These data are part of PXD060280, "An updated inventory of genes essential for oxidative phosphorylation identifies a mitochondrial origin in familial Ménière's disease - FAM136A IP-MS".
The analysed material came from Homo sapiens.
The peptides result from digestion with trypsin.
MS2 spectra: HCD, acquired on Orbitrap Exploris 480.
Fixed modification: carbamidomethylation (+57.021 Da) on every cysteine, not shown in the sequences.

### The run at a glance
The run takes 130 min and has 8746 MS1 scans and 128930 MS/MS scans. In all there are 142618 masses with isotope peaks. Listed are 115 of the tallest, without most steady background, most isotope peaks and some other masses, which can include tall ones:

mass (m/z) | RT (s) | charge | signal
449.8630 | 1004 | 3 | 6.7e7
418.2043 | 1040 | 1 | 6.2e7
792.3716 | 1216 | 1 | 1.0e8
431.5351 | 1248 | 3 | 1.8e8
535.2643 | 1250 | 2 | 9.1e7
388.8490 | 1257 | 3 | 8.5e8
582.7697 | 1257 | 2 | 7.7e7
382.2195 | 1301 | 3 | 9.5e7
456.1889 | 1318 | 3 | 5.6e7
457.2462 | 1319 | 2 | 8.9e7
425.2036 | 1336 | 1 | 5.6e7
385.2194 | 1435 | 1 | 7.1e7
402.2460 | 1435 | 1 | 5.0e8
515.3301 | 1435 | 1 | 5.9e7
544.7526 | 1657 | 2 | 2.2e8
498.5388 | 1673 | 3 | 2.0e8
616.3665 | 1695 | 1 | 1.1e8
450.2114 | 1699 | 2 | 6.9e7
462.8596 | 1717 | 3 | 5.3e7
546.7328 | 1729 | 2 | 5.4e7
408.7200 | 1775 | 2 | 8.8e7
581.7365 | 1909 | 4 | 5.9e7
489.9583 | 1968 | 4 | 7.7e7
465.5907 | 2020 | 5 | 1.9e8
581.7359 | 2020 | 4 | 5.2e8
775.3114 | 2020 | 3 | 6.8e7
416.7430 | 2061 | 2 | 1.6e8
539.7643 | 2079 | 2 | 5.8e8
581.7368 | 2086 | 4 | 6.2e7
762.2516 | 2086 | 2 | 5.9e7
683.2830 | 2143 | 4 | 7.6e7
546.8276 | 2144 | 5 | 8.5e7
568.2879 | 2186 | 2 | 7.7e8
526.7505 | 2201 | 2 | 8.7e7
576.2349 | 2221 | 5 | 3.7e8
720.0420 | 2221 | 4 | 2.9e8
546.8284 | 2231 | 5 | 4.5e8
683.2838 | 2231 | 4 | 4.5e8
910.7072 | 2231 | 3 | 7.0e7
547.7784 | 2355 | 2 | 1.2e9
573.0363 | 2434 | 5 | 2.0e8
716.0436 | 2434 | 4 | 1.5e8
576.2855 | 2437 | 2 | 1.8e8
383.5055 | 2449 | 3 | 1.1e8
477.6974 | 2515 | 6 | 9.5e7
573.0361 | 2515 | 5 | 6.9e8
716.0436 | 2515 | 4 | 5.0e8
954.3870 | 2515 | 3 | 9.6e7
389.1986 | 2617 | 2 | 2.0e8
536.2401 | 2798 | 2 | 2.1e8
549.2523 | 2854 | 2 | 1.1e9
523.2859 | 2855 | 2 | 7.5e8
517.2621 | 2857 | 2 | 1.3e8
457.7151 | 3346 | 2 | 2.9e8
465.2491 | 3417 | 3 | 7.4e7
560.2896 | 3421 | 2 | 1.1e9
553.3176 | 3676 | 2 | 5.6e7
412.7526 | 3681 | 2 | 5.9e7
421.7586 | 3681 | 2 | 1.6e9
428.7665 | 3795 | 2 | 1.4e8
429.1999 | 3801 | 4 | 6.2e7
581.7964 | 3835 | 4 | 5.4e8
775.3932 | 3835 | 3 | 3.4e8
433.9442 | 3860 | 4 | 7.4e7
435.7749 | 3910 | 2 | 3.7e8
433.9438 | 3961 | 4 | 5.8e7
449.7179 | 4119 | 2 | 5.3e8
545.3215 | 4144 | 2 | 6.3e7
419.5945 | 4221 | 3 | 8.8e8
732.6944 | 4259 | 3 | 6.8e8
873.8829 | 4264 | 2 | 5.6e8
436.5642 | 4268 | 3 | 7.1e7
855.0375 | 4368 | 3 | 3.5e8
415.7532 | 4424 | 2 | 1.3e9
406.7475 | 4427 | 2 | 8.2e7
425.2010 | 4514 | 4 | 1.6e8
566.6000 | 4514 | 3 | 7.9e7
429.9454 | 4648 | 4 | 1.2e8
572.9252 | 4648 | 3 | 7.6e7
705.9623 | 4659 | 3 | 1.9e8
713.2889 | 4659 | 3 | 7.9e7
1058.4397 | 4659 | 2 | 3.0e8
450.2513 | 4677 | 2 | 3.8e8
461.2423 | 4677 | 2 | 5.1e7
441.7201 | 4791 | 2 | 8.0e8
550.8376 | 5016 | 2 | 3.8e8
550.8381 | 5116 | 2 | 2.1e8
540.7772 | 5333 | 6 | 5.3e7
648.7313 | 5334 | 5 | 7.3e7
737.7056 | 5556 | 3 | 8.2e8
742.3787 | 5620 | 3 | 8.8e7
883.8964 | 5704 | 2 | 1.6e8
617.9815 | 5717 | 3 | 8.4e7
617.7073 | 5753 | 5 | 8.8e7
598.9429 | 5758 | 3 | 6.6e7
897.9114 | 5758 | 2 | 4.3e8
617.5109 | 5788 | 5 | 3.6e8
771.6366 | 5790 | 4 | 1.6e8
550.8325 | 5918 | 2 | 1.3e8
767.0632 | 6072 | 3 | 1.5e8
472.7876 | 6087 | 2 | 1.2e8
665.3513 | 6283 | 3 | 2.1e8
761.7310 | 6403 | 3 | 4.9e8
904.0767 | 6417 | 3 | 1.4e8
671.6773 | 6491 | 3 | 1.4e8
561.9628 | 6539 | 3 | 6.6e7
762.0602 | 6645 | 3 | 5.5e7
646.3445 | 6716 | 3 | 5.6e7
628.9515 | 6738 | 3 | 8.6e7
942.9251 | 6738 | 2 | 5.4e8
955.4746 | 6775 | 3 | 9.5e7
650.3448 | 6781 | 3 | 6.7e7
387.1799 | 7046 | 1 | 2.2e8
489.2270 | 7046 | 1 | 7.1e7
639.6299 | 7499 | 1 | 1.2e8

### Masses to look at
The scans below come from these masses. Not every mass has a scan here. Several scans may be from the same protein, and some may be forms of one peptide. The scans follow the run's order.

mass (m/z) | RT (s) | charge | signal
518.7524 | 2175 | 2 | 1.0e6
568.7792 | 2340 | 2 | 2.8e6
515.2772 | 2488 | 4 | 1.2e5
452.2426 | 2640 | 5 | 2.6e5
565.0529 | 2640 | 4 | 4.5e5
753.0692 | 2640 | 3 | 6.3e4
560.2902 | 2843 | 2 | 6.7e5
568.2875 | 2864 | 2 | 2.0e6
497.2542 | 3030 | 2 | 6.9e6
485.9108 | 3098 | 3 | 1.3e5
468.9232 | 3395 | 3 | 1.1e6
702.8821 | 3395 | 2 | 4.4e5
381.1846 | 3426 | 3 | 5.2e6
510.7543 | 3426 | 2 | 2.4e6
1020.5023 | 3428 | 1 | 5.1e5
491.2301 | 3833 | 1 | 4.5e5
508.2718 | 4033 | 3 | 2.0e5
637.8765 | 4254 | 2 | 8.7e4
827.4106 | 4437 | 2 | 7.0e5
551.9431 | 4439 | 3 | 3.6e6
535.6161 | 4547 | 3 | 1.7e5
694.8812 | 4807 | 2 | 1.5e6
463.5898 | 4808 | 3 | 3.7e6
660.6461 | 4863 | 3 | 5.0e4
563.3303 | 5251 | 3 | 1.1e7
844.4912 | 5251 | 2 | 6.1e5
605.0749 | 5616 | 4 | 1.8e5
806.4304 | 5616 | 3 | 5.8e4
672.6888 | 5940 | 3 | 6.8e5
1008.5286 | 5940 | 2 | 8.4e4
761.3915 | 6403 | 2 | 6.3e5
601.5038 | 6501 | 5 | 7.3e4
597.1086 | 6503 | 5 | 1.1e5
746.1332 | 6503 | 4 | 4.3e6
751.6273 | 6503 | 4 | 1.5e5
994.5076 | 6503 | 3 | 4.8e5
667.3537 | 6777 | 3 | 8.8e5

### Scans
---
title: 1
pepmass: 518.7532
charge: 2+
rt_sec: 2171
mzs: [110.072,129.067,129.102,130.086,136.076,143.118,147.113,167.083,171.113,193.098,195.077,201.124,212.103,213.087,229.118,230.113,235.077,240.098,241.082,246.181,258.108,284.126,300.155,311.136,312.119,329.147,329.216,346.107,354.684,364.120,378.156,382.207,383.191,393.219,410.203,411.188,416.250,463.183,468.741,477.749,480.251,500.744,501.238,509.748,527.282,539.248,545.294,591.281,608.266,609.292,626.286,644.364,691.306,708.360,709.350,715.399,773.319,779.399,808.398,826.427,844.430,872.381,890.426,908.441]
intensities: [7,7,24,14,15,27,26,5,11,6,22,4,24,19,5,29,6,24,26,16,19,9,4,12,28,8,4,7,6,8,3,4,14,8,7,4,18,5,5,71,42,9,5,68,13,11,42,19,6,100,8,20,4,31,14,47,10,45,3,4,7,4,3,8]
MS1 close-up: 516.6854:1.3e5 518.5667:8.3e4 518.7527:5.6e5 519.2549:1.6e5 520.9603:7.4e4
Interpretation: QEAVESM(ox)VK
ID confidence: 99%
Identified fragments: 147.113 is y1, 246.181 is y2, 393.219 is y3, 480.251 is y4, 609.292 is y5, 708.360 is y6, 354.684 is y6 2+, 779.399 is y7, 908.441 is y8, 258.108 is b2, 329.147 is b3, 129.102 is y1-H2O, 130.086 is y1-NH3, 416.250 is y4-CH4SO, 545.294 is y5-CH4SO, 591.281 is y5-H2O, 644.364 is y6-CH4SO, 715.399 is y7-CH4SO, 890.426 is y8-H2O, 240.098 is b2-H2O, 241.082 is b2-NH3, 311.136 is b3-H2O, 312.119 is b3-NH3, 410.203 is b4-H2O, 411.188 is b4-NH3, 539.248 is b5-H2O, 773.319 is b7-H2O, 872.381 is b8-H2O, 230.113 is a2, 509.748 is precursor-H2O 2+, 143.118 is internal AV-CO, 171.113 is internal AV, 201.124 is internal VE-CO, 229.118 is internal VE, 235.077 is internal SM(ox), 300.155 is internal EAV, 346.107 is internal ESM(ox)-H2O, 364.120 is internal ESM(ox), 463.183 is internal VESM(ox)

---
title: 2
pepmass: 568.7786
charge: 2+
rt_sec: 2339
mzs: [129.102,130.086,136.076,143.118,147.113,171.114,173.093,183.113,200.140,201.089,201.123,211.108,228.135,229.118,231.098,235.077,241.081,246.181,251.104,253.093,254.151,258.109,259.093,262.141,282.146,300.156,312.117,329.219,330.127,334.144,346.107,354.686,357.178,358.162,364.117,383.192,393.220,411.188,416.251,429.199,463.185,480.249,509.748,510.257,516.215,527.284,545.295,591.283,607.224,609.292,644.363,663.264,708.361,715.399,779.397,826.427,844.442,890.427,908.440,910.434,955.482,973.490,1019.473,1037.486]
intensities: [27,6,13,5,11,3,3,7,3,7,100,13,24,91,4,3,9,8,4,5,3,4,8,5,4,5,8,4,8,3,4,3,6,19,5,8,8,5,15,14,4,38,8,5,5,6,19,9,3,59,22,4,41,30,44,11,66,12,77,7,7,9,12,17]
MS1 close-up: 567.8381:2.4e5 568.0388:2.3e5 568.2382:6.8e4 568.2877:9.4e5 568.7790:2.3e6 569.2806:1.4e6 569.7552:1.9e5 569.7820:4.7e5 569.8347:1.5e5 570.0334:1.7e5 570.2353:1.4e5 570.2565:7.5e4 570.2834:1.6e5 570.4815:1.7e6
Relative to scan 1, the neutral mass is about 100.05 Da heavier. The peaks in common include scan 1's y2, y3, y4, y5, y6, y6 2+, y7 and y8. Moved by the same mass: that scan's b2 to 358.162 (b3 here), b3 to 429.199 (b4 here).
Interpretation: VQ(deam)EAVESM(ox)VK
ID confidence: 99%
Identified fragments: 147.113 is y1, 246.181 is y2, 393.220 is y3, 480.249 is y4, 609.292 is y5, 708.361 is y6, 354.686 is y6 2+, 779.397 is y7, 908.440 is y8, 1037.486 is y9, 229.118 is b2, 358.162 is b3, 429.199 is b4, 129.102 is y1-H2O, 130.086 is y1-NH3, 329.219 is y3-CH4SO, 416.251 is y4-CH4SO, 545.295 is y5-CH4SO, 591.283 is y5-H2O, 644.363 is y6-CH4SO, 715.399 is y7-CH4SO, 844.442 is y8-CH4SO, 890.427 is y8-H2O, 973.490 is y9-CH4SO, 1019.473 is y9-H2O, 211.108 is b2-H2O, 411.188 is b4-H2O, 510.257 is b5-H2O, 201.123 is a2, 143.118 is internal AV-CO, 171.114 is internal AV, 173.093 is internal EA-CO, 201.089 is internal EA, 231.098 is internal Q(deam)E-CO, 235.077 is internal SM(ox), 241.081 is internal Q(deam)E-H2O, 259.093 is internal Q(deam)E, 282.146 is internal EAV-H2O, 300.156 is internal EAV, 312.117 is internal Q(deam)EA-H2O, 330.127 is internal Q(deam)EA, 334.144 is internal SM(ox)V, 346.107 is internal ESM(ox)-H2O, 364.117 is internal ESM(ox), 463.185 is internal VESM(ox)

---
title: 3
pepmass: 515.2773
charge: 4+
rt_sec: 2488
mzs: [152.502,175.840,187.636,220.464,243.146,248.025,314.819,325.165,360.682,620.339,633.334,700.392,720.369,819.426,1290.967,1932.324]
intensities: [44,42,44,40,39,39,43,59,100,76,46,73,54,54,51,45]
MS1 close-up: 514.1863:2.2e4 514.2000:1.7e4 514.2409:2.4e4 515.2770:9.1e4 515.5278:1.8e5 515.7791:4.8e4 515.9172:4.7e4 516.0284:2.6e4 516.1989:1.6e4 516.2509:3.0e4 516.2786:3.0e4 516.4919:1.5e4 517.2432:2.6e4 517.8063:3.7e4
Interpretation: HVFQHAVPQEGKPITNQK
ID confidence: 60%
Identified fragments: 700.392 is y6, 620.339 is y11 2+, 325.165 is b5 2+, 720.369 is b6, 360.682 is b6 2+, 819.426 is b7

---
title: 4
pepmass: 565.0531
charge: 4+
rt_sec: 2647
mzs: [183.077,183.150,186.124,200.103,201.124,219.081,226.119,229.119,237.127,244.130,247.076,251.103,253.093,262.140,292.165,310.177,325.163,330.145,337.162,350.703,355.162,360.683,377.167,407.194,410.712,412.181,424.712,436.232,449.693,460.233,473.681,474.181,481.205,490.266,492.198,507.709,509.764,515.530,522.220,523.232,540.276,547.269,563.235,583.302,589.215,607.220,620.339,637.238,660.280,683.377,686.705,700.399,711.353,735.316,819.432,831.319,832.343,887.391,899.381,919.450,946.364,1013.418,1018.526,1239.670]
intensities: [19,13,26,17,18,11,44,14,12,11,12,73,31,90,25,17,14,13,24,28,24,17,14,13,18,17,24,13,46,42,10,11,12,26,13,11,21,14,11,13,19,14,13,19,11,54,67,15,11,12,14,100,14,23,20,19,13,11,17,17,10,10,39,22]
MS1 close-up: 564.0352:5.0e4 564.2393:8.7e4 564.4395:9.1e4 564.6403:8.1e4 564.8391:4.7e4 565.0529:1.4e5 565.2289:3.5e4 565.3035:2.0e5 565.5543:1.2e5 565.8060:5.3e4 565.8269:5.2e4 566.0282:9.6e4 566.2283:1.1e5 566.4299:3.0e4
Interpretation: AQHVFQHAVPQEGKPITNQK
ID confidence: 99%
Identified fragments: 490.266 is y4, 700.399 is y6, 350.703 is y6 2+, 1239.670 is y11, 620.339 is y11 2+, 686.705 is y18 3+, 200.103 is b2, 337.162 is b3, 436.232 is b4, 583.302 is b5, 711.353 is b6, 424.712 is b7 2+, 919.450 is b8, 460.233 is b8 2+, 1018.526 is b9, 509.764 is b9 2+, 683.377 is y6-NH3, 183.077 is b2-NH3, 355.162 is internal PQE, 412.181 is internal PQEG, 540.276 is internal PQEGK

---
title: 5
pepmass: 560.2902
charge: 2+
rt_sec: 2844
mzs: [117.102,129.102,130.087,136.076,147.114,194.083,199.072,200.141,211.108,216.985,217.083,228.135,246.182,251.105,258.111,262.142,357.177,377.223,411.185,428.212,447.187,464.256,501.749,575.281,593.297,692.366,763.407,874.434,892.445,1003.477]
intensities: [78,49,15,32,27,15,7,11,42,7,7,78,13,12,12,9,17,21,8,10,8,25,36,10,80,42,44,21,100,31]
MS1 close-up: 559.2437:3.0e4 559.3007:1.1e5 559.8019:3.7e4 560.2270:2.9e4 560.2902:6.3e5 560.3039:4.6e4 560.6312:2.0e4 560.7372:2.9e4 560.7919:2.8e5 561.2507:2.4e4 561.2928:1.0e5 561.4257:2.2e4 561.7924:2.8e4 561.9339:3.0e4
Relative to scan 1, this peptide measures about 83.07 Da heavier. Shared peaks include that scan's y1 and y2. Shifted by that mass: that scan's y5 to 692.366 (y6 here).
Interpretation: VQEAVESMVK
ID confidence: 99%
Identified fragments: 147.114 is y1, 246.182 is y2, 377.223 is y3, 464.256 is y4, 593.297 is y5, 692.366 is y6, 763.407 is y7, 892.445 is y8, 228.135 is b2, 357.177 is b3, 428.212 is b4, 129.102 is y1-H2O, 130.087 is y1-NH3, 575.281 is y5-H2O, 874.434 is y8-H2O, 1003.477 is y9-NH3, 501.749 is y9-H2O 2+, 211.108 is b2-NH3, 411.185 is b4-NH3, 200.141 is a2, 199.072 is internal ES-H2O, 217.083 is internal ES, 258.111 is internal QE

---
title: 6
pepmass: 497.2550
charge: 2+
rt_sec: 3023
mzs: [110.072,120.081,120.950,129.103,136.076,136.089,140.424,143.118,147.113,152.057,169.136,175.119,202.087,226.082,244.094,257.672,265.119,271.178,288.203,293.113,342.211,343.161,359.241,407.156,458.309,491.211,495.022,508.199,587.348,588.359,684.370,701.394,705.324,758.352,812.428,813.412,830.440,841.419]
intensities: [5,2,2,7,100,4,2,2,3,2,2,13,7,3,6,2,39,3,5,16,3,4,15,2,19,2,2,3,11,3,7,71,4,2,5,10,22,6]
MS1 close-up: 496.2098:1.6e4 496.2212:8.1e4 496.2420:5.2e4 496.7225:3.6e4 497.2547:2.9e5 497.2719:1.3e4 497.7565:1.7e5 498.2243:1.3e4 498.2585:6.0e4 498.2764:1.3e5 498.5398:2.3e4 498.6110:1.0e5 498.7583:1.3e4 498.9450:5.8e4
Interpretation: YENEVALR
ID confidence: 99%
Identified fragments: 175.119 is y1, 288.203 is y2, 359.241 is y3, 458.309 is y4, 587.348 is y5, 701.394 is y6, 830.440 is y7, 293.113 is b2, 407.156 is b3, 271.178 is y2-NH3, 342.211 is y3-NH3, 684.370 is y6-NH3, 812.428 is y7-H2O, 813.412 is y7-NH3, 265.119 is a2, 226.082 is internal EN-H2O, 244.094 is internal EN, 343.161 is internal NEV, 136.076 is imm. Y

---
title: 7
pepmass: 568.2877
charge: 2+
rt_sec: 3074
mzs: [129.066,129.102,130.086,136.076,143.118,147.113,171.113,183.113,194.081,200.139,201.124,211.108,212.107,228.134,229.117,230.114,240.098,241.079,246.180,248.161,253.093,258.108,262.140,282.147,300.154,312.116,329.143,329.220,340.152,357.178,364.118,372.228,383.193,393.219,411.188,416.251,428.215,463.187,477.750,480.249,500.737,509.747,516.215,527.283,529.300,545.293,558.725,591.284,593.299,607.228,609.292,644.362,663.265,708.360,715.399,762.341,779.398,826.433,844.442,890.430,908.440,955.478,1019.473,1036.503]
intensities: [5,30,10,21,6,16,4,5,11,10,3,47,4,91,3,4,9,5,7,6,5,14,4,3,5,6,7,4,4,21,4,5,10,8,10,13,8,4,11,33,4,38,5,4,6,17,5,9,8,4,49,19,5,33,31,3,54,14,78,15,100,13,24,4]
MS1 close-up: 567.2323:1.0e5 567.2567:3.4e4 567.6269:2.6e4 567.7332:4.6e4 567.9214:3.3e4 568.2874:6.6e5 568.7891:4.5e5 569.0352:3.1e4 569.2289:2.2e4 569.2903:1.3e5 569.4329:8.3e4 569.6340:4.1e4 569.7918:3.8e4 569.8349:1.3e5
Against scan 2, this peptide measures about 0.98 Da lighter. Recurring here: scan 2's y1, y2, y3, y4, y5, y6, y7 and y8. Moved by the same mass: scan 2's b2 to 228.134, b3 to 357.178, b4 to 428.215, y9 to 1036.503.
Interpretation: VQEAVESM(ox)VK
ID confidence: 99%
Identified fragments: 147.113 is y1, 246.180 is y2, 393.219 is y3, 480.249 is y4, 609.292 is y5, 708.360 is y6, 779.398 is y7, 908.440 is y8, 1036.503 is y9, 228.134 is b2, 357.178 is b3, 428.215 is b4, 527.283 is b5, 129.102 is y1-H2O, 130.086 is y1-NH3, 329.220 is y3-CH4SO, 416.251 is y4-CH4SO, 545.293 is y5-CH4SO, 591.284 is y5-H2O, 644.362 is y6-CH4SO, 715.399 is y7-CH4SO, 844.442 is y8-CH4SO, 890.430 is y8-H2O, 1019.473 is y9-NH3, 509.747 is y9-H2O 2+, 211.108 is b2-NH3, 340.152 is b3-NH3, 411.188 is b4-NH3, 200.139 is a2, 143.118 is internal AV-CO, 171.113 is internal AV, 201.124 is internal VE-CO, 229.117 is internal VE, 230.114 is internal QE-CO, 240.098 is internal QE-H2O, 258.108 is internal QE, 282.147 is internal EAV-H2O, 300.154 is internal EAV, 329.143 is internal QEA, 364.118 is internal ESM(ox), 463.187 is internal VESM(ox)

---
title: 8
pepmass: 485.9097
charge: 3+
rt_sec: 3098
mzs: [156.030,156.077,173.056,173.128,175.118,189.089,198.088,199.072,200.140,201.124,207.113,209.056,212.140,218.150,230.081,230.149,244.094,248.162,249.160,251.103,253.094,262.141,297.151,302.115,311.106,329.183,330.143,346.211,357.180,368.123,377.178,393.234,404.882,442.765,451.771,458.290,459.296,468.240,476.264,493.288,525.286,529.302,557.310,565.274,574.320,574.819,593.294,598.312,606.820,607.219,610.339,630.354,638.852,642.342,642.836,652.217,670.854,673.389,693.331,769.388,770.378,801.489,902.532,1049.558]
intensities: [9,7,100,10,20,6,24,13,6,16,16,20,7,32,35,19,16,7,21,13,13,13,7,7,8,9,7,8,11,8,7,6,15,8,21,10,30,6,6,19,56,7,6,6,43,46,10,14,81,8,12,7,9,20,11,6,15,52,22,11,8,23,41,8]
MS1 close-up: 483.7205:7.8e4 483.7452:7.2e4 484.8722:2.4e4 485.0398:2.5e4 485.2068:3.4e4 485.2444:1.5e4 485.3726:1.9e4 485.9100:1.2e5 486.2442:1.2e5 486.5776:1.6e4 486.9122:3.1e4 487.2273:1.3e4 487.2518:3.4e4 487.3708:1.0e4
Interpretation: DGAYM(ox)TKVDLQAK
ID confidence: 99%
Identified fragments: 218.150 is y2, 346.211 is y3, 459.296 is y4, 230.149 is y4 2+, 574.320 is y5, 673.389 is y6, 801.489 is y7, 902.532 is y8, 451.771 is y8 2+, 1049.558 is y9, 525.286 is y9 2+, 606.820 is y10 2+, 404.882 is y10 3+, 642.342 is y11 2+, 670.854 is y12 2+, 173.056 is b2, 244.094 is b3, 200.140 is y2-H2O, 201.124 is y2-NH3, 329.183 is y3-NH3, 442.765 is y8-H2O 2+, 493.288 is y9-CH4SO 2+, 574.819 is y10-CH4SO 2+, 598.312 is y10-NH3 2+, 610.339 is y11-CH4SO 2+, 638.852 is y12-CH4SO 2+, 311.106 is internal YM(ox), 357.180 is internal DLQ

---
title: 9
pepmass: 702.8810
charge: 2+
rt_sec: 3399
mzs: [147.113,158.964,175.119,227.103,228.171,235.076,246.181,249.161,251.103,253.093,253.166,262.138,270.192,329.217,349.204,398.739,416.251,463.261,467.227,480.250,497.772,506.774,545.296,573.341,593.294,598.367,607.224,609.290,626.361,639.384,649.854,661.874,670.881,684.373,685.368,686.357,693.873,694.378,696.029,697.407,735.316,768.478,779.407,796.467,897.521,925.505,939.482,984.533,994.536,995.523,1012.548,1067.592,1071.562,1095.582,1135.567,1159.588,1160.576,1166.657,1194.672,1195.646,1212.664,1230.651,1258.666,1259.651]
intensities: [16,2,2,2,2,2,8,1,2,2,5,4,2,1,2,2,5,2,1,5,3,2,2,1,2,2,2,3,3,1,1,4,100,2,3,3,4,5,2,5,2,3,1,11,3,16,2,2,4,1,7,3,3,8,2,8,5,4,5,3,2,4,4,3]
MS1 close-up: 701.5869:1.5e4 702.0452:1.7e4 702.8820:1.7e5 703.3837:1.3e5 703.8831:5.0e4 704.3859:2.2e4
Relative to scan 7, this peptide measures about 269.19 Da heavier. The peaks in common include scan 7's y1, y2, y4, y5 and y7. Moved by the same mass: scan 7's b3 to 626.361 (b5 here), b4 to 697.407 (b6 here), b5 to 796.467 (b7 here).
Interpretation: LRVQEAVESM(ox)VK
ID confidence: 99%
Identified fragments: 147.113 is y1, 246.181 is y2, 480.250 is y4, 609.290 is y5, 779.407 is y7, 1135.567 is y10, 270.192 is b2, 626.361 is b5, 697.407 is b6, 349.204 is b6 2+, 796.467 is b7, 398.739 is b7 2+, 925.505 is b8, 463.261 is b8 2+, 1012.548 is b9, 506.774 is b9 2+, 1159.588 is b10, 1258.666 is b11, 228.171 is y2-H2O, 329.217 is y3-CH4SO, 416.251 is y4-CH4SO, 545.296 is y5-CH4SO, 253.166 is b2-NH3, 994.536 is b9-H2O, 995.523 is b9-NH3, 497.772 is b9-H2O 2+, 1095.582 is b10-CH4SO, 598.367 is a5, 768.478 is a7, 897.521 is a8, 1230.651 is a11, 670.881 is precursor-CH4SO 2+, 693.873 is precursor-H2O 2+, 694.378 is precursor-NH3 2+

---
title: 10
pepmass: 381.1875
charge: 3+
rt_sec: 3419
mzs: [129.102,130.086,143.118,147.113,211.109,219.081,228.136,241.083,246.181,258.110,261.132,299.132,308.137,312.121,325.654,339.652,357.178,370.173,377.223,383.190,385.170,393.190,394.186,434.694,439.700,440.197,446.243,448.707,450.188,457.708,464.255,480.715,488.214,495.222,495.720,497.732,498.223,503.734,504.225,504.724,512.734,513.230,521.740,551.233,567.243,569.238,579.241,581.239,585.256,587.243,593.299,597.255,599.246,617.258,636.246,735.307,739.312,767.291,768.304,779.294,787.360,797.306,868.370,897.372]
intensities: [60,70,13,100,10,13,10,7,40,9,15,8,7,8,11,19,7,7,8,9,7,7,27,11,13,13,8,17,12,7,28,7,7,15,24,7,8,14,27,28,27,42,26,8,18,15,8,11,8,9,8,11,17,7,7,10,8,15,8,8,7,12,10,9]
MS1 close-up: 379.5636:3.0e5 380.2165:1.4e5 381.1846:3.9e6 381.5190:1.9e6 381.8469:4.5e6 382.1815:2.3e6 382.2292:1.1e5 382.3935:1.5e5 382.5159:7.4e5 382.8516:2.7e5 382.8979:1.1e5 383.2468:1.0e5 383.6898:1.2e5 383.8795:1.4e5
Against scan 5, this peptide measures about 21.97 Da heavier. Recurring here: scan 5's b2, b3, y1, y2, y3 and y4.
Interpretation: VQEAVESMVK and a sodium ion in place of a proton (+21.982 Da), position not fixed by the fragments
ID confidence: 90%
Identified fragments: 147.113 is y1, 246.181 is y2, 377.223 is y3, 464.255 is y4, 308.137 is y5 2+, 393.190 is y7 2+, 457.708 is y8 2+, 521.740 is y9 2+, 228.136 is b2, 357.178 is b3, 129.102 is y1-H2O, 130.086 is y1-NH3, 446.243 is y4-H2O, 299.132 is y5-H2O 2+, 448.707 is y8-H2O 2+, 512.734 is y9-H2O 2+, 513.230 is y9-NH3 2+, 211.109 is b2-NH3, 219.081 is internal SM, 258.110 is internal QE

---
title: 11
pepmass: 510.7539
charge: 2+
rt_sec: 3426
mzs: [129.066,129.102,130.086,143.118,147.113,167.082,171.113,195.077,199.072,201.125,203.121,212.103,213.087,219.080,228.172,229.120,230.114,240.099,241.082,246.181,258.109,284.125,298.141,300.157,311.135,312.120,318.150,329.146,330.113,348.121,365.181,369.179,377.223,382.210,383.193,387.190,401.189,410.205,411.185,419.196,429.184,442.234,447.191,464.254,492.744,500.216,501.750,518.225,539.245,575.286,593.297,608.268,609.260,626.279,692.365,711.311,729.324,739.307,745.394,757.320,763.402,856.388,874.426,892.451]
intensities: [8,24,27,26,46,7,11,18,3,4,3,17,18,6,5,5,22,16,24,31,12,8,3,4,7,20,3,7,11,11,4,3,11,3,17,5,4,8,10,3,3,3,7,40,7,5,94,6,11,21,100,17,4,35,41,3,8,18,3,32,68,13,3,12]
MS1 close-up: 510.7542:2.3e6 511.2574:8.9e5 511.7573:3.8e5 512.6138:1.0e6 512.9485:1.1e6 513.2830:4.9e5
Against scan 1, this peptide measures about 16.00 Da lighter. Recurring here: that scan's b2, b3, y1 and y2. Moved by the same mass: that scan's y3 to 377.223, y4 to 464.254, y5 to 593.297, y6 to 692.365, y7 to 763.402.
Interpretation: QEAVESMVK
ID confidence: 99%
Identified fragments: 147.113 is y1, 246.181 is y2, 377.223 is y3, 464.254 is y4, 593.297 is y5, 692.365 is y6, 763.402 is y7, 382.210 is y7 2+, 892.451 is y8, 258.109 is b2, 329.146 is b3, 129.102 is y1-H2O, 130.086 is y1-NH3, 228.172 is y2-H2O, 575.286 is y5-H2O, 745.394 is y7-H2O, 240.099 is b2-H2O, 241.082 is b2-NH3, 311.135 is b3-H2O, 312.120 is b3-NH3, 410.205 is b4-H2O, 411.185 is b4-NH3, 539.245 is b5-H2O, 626.279 is b6-H2O, 757.320 is b7-H2O, 856.388 is b8-H2O, 230.114 is a2, 501.750 is precursor-H2O 2+, 143.118 is internal AV-CO, 171.113 is internal AV, 201.125 is internal VE-CO, 219.080 is internal SM, 229.120 is internal VE, 300.157 is internal EAV, 318.150 is internal SMV, 330.113 is internal ESM-H2O, 348.121 is internal ESM, 387.190 is internal AVES, 447.191 is internal VESM

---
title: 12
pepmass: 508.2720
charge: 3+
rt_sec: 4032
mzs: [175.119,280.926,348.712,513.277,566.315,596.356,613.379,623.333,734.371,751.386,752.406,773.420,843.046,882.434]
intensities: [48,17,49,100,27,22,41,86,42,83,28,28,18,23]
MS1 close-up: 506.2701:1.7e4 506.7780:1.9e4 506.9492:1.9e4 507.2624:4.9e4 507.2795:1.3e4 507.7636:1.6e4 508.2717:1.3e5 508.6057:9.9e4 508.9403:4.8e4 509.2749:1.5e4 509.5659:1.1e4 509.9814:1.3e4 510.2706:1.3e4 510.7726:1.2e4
Interpretation: ENIRKMQGLMFR
ID confidence: 99%
Identified fragments: 175.119 is y1, 566.315 is y4, 623.333 is y5, 751.386 is y6, 882.434 is y7, 513.277 is b4, 734.371 is y6-NH3

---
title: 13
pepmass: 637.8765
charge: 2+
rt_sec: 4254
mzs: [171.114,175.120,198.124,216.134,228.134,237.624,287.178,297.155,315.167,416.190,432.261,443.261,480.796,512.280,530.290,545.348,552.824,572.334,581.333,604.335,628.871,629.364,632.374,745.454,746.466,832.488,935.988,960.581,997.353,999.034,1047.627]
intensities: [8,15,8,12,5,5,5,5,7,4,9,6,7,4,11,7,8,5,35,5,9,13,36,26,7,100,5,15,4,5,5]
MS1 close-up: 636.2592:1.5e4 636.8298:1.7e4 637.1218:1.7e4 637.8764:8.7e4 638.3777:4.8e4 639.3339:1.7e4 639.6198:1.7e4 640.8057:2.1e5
Interpretation: LGGSKSISISVAR
ID confidence: 99%
Identified fragments: 175.120 is y1, 432.261 is y4, 545.348 is y5, 632.374 is y6, 745.454 is y7, 832.488 is y8, 960.581 is y9, 480.796 is y9 2+, 1047.627 is y10, 552.824 is y11 2+, 581.333 is y12 2+, 171.114 is b2, 228.134 is b3, 315.167 is b4, 443.261 is b5, 530.290 is b6, 572.334 is y12-H2O 2+, 297.155 is b4-H2O, 512.280 is b6-H2O, 628.871 is precursor-H2O 2+, 629.364 is precursor-NH3 2+, 198.124 is internal SK-H2O, 216.134 is internal SK

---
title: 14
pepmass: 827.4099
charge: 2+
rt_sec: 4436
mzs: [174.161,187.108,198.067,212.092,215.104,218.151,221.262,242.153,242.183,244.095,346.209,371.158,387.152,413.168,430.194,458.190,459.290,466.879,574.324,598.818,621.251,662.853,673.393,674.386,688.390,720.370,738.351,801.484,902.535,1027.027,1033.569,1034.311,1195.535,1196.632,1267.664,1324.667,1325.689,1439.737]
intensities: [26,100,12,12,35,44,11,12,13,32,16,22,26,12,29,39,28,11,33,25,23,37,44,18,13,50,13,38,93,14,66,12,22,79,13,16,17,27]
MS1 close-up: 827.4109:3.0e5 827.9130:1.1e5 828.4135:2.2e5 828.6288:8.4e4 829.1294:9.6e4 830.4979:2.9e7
Against scan 8, this peptide measures about 198.10 Da heavier. Shared peaks include scan 8's y2, y3, y4, y5, y6, y7 and y8.
Interpretation: DVDGAYMTKVDLQAK
ID confidence: 99%
Identified fragments: 218.151 is y2, 346.209 is y3, 459.290 is y4, 574.324 is y5, 673.393 is y6, 801.484 is y7, 902.535 is y8, 1033.569 is y9, 1196.632 is y10, 598.818 is y10 2+, 1267.664 is y11, 1324.667 is y12, 662.853 is y12 2+, 1439.737 is y13, 720.370 is y13 2+, 215.104 is b2, 387.152 is b4, 458.190 is b5, 621.251 is b6, 1195.535 is b11, 187.108 is a2, 430.194 is a5, 244.095 is internal DGA

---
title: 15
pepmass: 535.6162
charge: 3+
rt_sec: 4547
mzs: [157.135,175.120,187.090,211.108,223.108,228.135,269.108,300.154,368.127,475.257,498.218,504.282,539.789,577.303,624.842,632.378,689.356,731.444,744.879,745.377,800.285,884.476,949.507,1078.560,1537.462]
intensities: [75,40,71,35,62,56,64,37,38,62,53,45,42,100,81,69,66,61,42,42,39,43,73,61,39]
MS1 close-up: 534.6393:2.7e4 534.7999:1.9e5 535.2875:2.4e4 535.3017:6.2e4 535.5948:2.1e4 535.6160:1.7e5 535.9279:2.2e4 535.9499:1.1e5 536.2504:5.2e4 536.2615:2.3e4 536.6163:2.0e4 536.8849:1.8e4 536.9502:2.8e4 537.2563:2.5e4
Relative to scan 5, the neutral mass is about 485.26 Da heavier. The peaks in common include that scan's b2. Shifted by that mass: scan 5's y1 to 632.378 (y5 here), y2 to 731.444 (y6 here), y4 to 949.507 (y8 here), y5 to 1078.560 (y9 here).
Interpretation: VQEAVESMVKSLER
ID confidence: 99%
Identified fragments: 175.120 is y1, 504.282 is y4, 632.378 is y5, 731.444 is y6, 949.507 is y8, 475.257 is y8 2+, 1078.560 is y9, 539.789 is y9 2+, 624.842 is y11 2+, 689.356 is y12 2+, 228.135 is b2, 744.879 is y13-NH3 2+, 211.108 is b2-NH3, 300.154 is internal EAV, 745.377 is y13-NH3 2+ isotope

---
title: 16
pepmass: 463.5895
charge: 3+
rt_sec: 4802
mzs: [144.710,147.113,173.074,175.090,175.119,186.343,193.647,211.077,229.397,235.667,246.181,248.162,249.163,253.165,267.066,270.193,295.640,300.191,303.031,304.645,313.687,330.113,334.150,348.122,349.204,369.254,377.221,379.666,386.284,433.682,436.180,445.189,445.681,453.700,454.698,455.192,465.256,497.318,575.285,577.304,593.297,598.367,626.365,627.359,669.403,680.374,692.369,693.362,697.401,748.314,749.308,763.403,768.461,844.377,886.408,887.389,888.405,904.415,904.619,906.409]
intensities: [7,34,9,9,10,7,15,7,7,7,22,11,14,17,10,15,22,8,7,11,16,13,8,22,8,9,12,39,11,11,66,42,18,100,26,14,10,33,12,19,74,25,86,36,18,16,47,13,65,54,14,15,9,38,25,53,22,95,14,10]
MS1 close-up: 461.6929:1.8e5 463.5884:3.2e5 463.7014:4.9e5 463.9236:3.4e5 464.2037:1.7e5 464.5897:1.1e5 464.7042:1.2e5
Relative to scan 9, the neutral mass is about 16.00 Da lighter. The peaks in common include that scan's b2, b5, b6, b6 2+, y1 and y2. Moved by the same mass: that scan's y5 to 593.297, y7 to 763.403.
Interpretation: LRVQEAVESMVK
ID confidence: 99%
Identified fragments: 147.113 is y1, 246.181 is y2, 377.221 is y3, 593.297 is y5, 692.369 is y6, 763.403 is y7, 270.193 is b2, 497.318 is b4, 249.163 is b4 2+, 626.365 is b5, 313.687 is b5 2+, 697.401 is b6, 349.204 is b6 2+, 575.285 is y5-H2O, 253.165 is b2-NH3, 680.374 is b6-NH3, 598.367 is a5, 669.403 is a6, 330.113 is internal ESM-H2O, 348.122 is internal ESM

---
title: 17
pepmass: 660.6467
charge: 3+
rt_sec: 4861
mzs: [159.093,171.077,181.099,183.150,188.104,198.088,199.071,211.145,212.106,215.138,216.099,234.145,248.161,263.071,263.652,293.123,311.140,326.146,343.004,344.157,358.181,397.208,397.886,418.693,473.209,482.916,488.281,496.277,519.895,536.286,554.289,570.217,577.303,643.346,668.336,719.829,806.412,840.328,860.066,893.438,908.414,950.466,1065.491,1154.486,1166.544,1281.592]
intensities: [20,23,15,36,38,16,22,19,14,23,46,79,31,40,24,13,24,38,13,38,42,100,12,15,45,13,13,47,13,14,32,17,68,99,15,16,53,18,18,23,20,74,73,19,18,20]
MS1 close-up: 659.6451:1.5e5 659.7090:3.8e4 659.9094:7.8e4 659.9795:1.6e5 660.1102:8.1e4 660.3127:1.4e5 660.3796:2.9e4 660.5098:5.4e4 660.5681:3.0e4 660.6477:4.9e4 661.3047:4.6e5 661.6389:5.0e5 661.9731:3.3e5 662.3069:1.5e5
Interpretation: NTQPIM(ox)NTNGSYFVYSK
ID confidence: 99%
Identified fragments: 234.145 is y2, 397.208 is y3, 496.277 is y4, 643.346 is y5, 806.412 is y6, 893.438 is y7, 950.466 is y8, 216.099 is b2, 344.157 is b3, 554.289 is b5, 198.088 is b2-H2O, 199.071 is b2-NH3, 326.146 is b3-H2O, 536.286 is b5-H2O, 188.104 is a2, 183.150 is internal PI-CO, 211.145 is internal PI, 311.140 is internal YF, 358.181 is internal PIM(ox)

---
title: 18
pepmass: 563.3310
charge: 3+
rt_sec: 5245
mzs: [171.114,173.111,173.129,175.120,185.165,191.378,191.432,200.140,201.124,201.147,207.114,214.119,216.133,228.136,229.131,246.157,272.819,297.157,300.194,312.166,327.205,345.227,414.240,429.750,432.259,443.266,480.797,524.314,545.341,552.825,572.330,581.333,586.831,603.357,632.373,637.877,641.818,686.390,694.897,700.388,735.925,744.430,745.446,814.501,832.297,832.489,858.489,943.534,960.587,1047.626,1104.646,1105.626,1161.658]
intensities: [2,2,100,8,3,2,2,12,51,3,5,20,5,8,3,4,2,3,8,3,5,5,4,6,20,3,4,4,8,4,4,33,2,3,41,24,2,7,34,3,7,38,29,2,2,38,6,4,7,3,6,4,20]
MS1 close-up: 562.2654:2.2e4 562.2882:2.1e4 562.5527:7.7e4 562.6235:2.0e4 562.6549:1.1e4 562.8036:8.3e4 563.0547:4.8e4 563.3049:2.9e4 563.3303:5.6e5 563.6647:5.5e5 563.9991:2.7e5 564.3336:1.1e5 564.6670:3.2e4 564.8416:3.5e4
Compared with scan 13, the neutral mass is about 413.23 Da heavier. Recurring here: scan 13's y6, y7, y8, y9, y9 2+, y10, y11 2+ and y12 2+. Shifted by that mass: scan 13's b6 to 943.534 (b10 here).
Interpretation: SLVNLGGSKSISISVAR
ID confidence: 99%
Identified fragments: 175.120 is y1, 246.157 is y2, 345.227 is y3, 432.259 is y4, 545.341 is y5, 632.373 is y6, 745.446 is y7, 832.489 is y8, 960.587 is y9, 480.797 is y9 2+, 1047.626 is y10, 524.314 is y10 2+, 1104.646 is y11, 552.825 is y11 2+, 1161.658 is y12, 581.333 is y12 2+, 637.877 is y13 2+, 694.897 is y14 2+, 744.430 is y15 2+, 201.124 is b2, 300.194 is b3, 414.240 is b4, 943.534 is b10, 572.330 is b12 2+, 229.131 is y2-NH3, 686.390 is y14-NH3 2+, 735.925 is y15-NH3 2+, 173.129 is a2, 171.114 is internal LG, 200.140 is internal NL-CO, 214.119 is internal VN, 216.133 is internal SK, 228.136 is internal NL, 327.205 is internal LVN

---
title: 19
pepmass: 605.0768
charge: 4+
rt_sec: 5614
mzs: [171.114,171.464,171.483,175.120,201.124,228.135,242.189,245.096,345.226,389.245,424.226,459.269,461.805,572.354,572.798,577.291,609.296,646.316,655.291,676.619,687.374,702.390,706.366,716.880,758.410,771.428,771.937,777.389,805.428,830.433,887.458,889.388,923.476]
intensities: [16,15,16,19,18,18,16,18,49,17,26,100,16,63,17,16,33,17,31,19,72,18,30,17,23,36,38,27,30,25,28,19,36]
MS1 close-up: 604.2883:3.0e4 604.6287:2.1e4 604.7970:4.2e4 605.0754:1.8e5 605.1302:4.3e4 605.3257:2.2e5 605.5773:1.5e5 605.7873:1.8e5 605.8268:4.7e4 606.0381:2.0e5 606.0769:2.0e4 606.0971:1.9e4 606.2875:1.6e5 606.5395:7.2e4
Interpretation: LKYENEVALRQSVEADINGLR
ID confidence: 99%
Identified fragments: 175.120 is y1, 345.226 is y3, 459.269 is y4, 572.354 is y5, 687.374 is y6, 758.410 is y7, 887.458 is y8, 771.428 is y14 2+, 242.189 is b2, 777.389 is b6, 830.433 is b14 2+, 923.476 is b16 2+, 171.114 is internal VA, 228.135 is internal IN

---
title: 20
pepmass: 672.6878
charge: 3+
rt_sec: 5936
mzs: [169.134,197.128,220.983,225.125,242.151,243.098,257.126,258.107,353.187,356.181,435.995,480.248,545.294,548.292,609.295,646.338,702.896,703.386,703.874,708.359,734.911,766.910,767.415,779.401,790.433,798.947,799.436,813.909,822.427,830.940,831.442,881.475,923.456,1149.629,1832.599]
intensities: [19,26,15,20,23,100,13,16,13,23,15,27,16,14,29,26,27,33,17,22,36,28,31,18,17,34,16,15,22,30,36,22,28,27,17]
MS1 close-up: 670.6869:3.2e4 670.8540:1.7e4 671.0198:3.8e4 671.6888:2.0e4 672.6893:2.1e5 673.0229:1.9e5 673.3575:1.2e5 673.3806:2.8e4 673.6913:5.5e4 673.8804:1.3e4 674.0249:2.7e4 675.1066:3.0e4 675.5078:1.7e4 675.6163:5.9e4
Against scan 9, the neutral mass is about 611.29 Da heavier. Recurring here: scan 9's y4, y5 and y7. Shifted by that mass: scan 9's b2 to 881.475 (b7 here).
Interpretation: (ac)-AELQQLRVQEAVESM(ox)VK
ID confidence: 99%
Identified fragments: 480.248 is y4, 609.295 is y5, 708.359 is y6, 779.401 is y7, 646.338 is y11 2+, 766.910 is y13 2+, 830.940 is y14 2+, 243.098 is b2, 356.181 is b3, 881.475 is b7, 545.294 is y5-CH4SO, 734.911 is y13-CH4SO 2+, 822.427 is y14-NH3 2+, 767.415 is y13 2+ isotope, 831.442 is y14 2+ isotope

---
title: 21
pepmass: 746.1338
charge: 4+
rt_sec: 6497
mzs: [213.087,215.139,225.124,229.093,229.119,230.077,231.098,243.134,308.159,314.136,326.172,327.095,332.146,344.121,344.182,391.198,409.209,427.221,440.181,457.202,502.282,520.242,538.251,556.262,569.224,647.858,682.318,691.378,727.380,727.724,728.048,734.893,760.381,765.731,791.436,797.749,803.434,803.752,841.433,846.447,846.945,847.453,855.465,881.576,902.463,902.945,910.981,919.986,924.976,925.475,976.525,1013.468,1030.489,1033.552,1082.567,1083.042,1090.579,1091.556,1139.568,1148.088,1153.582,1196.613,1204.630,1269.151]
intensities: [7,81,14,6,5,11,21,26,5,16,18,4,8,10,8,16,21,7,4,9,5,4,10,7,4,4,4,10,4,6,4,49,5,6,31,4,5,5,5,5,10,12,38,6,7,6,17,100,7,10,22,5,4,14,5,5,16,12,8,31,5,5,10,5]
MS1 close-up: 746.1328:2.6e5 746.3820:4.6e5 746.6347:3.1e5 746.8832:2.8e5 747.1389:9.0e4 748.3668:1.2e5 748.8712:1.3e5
Interpretation: ELTTEIDNNIEQISSYKSEITELRR
ID confidence: 99%
Identified fragments: 502.282 is y8 2+, 647.858 is y10 2+, 691.378 is y11 2+, 734.893 is y12 2+, 791.436 is y13 2+, 855.465 is y14 2+, 919.986 is y15 2+, 976.525 is y16 2+, 1033.552 is y17 2+, 1090.579 is y18 2+, 727.380 is y18 3+, 1148.088 is y19 2+, 765.731 is y19 3+, 1204.630 is y20 2+, 803.434 is y20 3+, 1269.151 is y21 2+, 846.447 is y21 3+, 243.134 is b2, 344.182 is b3, 1030.489 is b9, 846.945 is y14-NH3 2+, 910.981 is y15-H2O 2+, 1139.568 is y19-NH3 2+, 225.124 is b2-H2O, 326.172 is b3-H2O, 427.221 is b4-H2O, 556.262 is b5-H2O, 215.139 is a2, 213.087 is internal TE-H2O, 229.093 is internal NN, 229.119 is internal ID, 230.077 is internal DN, 231.098 is internal TE, 314.136 is internal TTE-H2O, 332.146 is internal TTE, 344.121 is internal DNN, 457.202 is internal IDNN, 847.453 is y14-NH3 2+ isotope

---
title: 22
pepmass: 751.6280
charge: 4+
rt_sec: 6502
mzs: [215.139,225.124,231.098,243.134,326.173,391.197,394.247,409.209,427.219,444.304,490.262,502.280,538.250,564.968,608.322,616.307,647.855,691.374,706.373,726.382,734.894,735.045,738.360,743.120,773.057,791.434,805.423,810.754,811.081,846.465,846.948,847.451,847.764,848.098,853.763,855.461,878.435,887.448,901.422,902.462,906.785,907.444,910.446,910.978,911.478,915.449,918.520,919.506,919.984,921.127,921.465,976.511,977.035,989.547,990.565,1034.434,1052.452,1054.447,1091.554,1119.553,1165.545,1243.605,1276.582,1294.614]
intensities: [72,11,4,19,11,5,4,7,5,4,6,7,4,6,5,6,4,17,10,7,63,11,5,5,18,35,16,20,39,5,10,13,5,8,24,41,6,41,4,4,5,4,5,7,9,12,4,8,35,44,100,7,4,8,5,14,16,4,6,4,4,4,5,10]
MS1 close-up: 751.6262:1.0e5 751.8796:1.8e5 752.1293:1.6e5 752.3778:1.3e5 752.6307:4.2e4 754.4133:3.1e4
Relative to scan 21, this peptide measures about 21.98 Da heavier. Recurring here: that scan's y8 2+, y10 2+, y11 2+, y12 2+, y13 2+, y14 2+, y15 2+ and y16 2+. Moved by the same mass, divided by the ion's charge: that scan's b9 to 1052.452, y19 3+ to 773.057, y20 3+ to 810.754, y21 3+ to 853.763.
Interpretation: ELTTEIDNNIEQISSYKSEITELRR with a sodium ion in place of a proton (+21.982 Da) (unlocalised)
ID confidence: 90%
Identified fragments: 444.304 is y3, 394.247 is y6 2+, 502.280 is y8 2+, 647.855 is y10 2+, 691.374 is y11 2+, 734.894 is y12 2+, 490.262 is y12 3+, 791.434 is y13 2+, 855.461 is y14 2+, 919.984 is y15 2+, 976.511 is y16 2+, 773.057 is y19 3+, 810.754 is y20 3+, 853.763 is y21 3+, 887.448 is y22 3+, 921.127 is y23 3+, 243.134 is b2, 1052.452 is b9, 1165.545 is b10, 726.382 is y12-NH3 2+, 846.465 is y14-H2O 2+, 846.948 is y14-NH3 2+, 910.978 is y15-H2O 2+, 911.478 is y15-NH3 2+, 225.124 is b2-H2O, 326.173 is b3-H2O, 427.219 is b4-H2O, 1034.434 is b9-H2O, 1276.582 is b11-H2O, 215.139 is a2, 231.098 is internal TE, 811.081 is y20 3+ isotope, 847.451 is y14-NH3 2+ isotope, 921.465 is y23 3+ isotope

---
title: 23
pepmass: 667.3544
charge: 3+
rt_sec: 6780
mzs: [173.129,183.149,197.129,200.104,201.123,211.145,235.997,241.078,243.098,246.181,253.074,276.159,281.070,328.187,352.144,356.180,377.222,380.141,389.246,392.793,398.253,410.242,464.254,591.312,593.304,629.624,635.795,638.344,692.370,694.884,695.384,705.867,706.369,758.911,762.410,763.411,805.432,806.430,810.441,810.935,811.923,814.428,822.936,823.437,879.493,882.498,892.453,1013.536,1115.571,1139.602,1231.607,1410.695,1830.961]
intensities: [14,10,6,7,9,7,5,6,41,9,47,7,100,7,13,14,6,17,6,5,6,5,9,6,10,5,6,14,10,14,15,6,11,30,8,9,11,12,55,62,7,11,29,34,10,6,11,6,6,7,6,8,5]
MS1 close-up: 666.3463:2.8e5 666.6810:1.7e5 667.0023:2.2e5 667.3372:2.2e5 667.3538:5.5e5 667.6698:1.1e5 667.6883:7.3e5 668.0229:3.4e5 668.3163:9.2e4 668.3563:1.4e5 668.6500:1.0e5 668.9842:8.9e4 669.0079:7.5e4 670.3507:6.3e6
Compared with scan 20, the neutral mass is about 16.00 Da lighter. Recurring here: that scan's b2 and b3. Moved by the same mass, divided by the ion's charge: scan 20's y4 to 464.254, y5 to 593.304, y6 to 692.370, y7 to 763.411, y11 2+ to 638.344.
Interpretation: (ac)-AELQQLRVQEAVESMVK
ID confidence: 99%
Identified fragments: 246.181 is y2, 377.222 is y3, 464.254 is y4, 593.304 is y5, 692.370 is y6, 763.411 is y7, 892.453 is y8, 638.344 is y11 2+, 694.884 is y12 2+, 758.911 is y13 2+, 822.936 is y14 2+, 879.493 is y15 2+, 243.098 is b2, 356.180 is b3, 814.428 is y14-NH3 2+, 695.384 is b12-H2O 2+, 328.187 is a3, 398.253 is internal QLR, 823.437 is y14 2+ isotope

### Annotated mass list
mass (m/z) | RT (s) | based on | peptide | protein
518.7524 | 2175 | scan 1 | QEAVESM(ox)VK | FAM136A
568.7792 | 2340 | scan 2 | VQ(deam)EAVESM(ox)VK | FAM136A
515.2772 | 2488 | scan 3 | HVFQHAVPQEGKPITNQK (uncertain) | BLMH, if the peptide is right
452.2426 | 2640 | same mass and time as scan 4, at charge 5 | AQHVFQHAVPQEGKPITNQK | BLMH
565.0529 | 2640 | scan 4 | AQHVFQHAVPQEGKPITNQK | BLMH
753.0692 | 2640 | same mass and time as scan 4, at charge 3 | AQHVFQHAVPQEGKPITNQK | BLMH
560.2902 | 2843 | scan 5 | VQEAVESMVK | FAM136A
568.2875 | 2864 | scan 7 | VQEAVESM(ox)VK | FAM136A
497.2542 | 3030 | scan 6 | YENEVALR | KRT10 (or a close relative)
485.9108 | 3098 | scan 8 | DGAYM(ox)TKVDLQAK | KRT1 (or a close relative)
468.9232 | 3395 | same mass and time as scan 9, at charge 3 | LRVQEAVESM(ox)VK | FAM136A
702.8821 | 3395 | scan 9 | LRVQEAVESM(ox)VK | FAM136A
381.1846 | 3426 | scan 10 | VQEAVESMVK plus a sodium ion in place of a proton (+21.982 Da), site not determined | FAM136A
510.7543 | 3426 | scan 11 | QEAVESMVK | FAM136A
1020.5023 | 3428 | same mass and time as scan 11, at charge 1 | QEAVESMVK | FAM136A
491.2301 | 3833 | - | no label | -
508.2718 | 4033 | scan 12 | ENIRKMQGLMFR | FAM136A
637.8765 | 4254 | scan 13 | LGGSKSISISVAR | KRT1 (or a close relative)
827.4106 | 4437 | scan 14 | DVDGAYMTKVDLQAK | KRT1 (or a close relative)
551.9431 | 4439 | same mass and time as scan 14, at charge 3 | DVDGAYMTKVDLQAK | KRT1 (or a close relative)
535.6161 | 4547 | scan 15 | VQEAVESMVKSLER | FAM136A
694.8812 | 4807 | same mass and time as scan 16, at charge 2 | LRVQEAVESMVK | FAM136A
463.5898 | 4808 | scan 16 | LRVQEAVESMVK | FAM136A
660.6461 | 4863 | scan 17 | NTQPIM(ox)NTNGSYFVYSK | -
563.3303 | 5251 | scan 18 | SLVNLGGSKSISISVAR | KRT1 (or a close relative)
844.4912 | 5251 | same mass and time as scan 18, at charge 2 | SLVNLGGSKSISISVAR | KRT1 (or a close relative)
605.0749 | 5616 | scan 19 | LKYENEVALRQSVEADINGLR | KRT10 (or a close relative)
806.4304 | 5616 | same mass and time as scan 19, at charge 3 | LKYENEVALRQSVEADINGLR | KRT10 (or a close relative)
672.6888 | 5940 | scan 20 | (ac)-AELQQLRVQEAVESM(ox)VK | FAM136A
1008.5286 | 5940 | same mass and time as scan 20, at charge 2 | (ac)-AELQQLRVQEAVESM(ox)VK | FAM136A
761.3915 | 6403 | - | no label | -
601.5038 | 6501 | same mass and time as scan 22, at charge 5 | ELTTEIDNNIEQISSYKSEITELRR, carrying a sodium ion in place of a proton (+21.982 Da) at an undetermined site | KRT10 (or a close relative)
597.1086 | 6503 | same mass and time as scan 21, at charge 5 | ELTTEIDNNIEQISSYKSEITELRR | KRT10 (or a close relative)
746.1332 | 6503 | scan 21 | ELTTEIDNNIEQISSYKSEITELRR | KRT10 (or a close relative)
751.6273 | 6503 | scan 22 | ELTTEIDNNIEQISSYKSEITELRR + a sodium ion in place of a proton (+21.982 Da) (site open) | KRT10 (or a close relative)
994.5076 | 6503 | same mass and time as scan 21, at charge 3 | ELTTEIDNNIEQISSYKSEITELRR | KRT10 (or a close relative)
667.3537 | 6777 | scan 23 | (ac)-AELQQLRVQEAVESMVK | FAM136A

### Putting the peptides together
- Scans 1, 2, 5, 7, 9, 10, 11, 12, 15, 16, 20 and 23: 6 peptides of Protein FAM136A (FAM136A, Q96C01). These scans cover residues 2-34 of its 138 residues.
- Scans 6, 19, 21 and 22: 3 peptides of Keratin, type I cytoskeletal 10 (KRT10, P13645). These scans cover residues 236-256 and 346-370 of its 584 residues.
- Scans 8, 13, 14 and 18: 4 peptides of Keratin, type II cytoskeletal 1 (KRT1, P04264). These scans cover residues 66-82 and 290-304 of its 644 residues.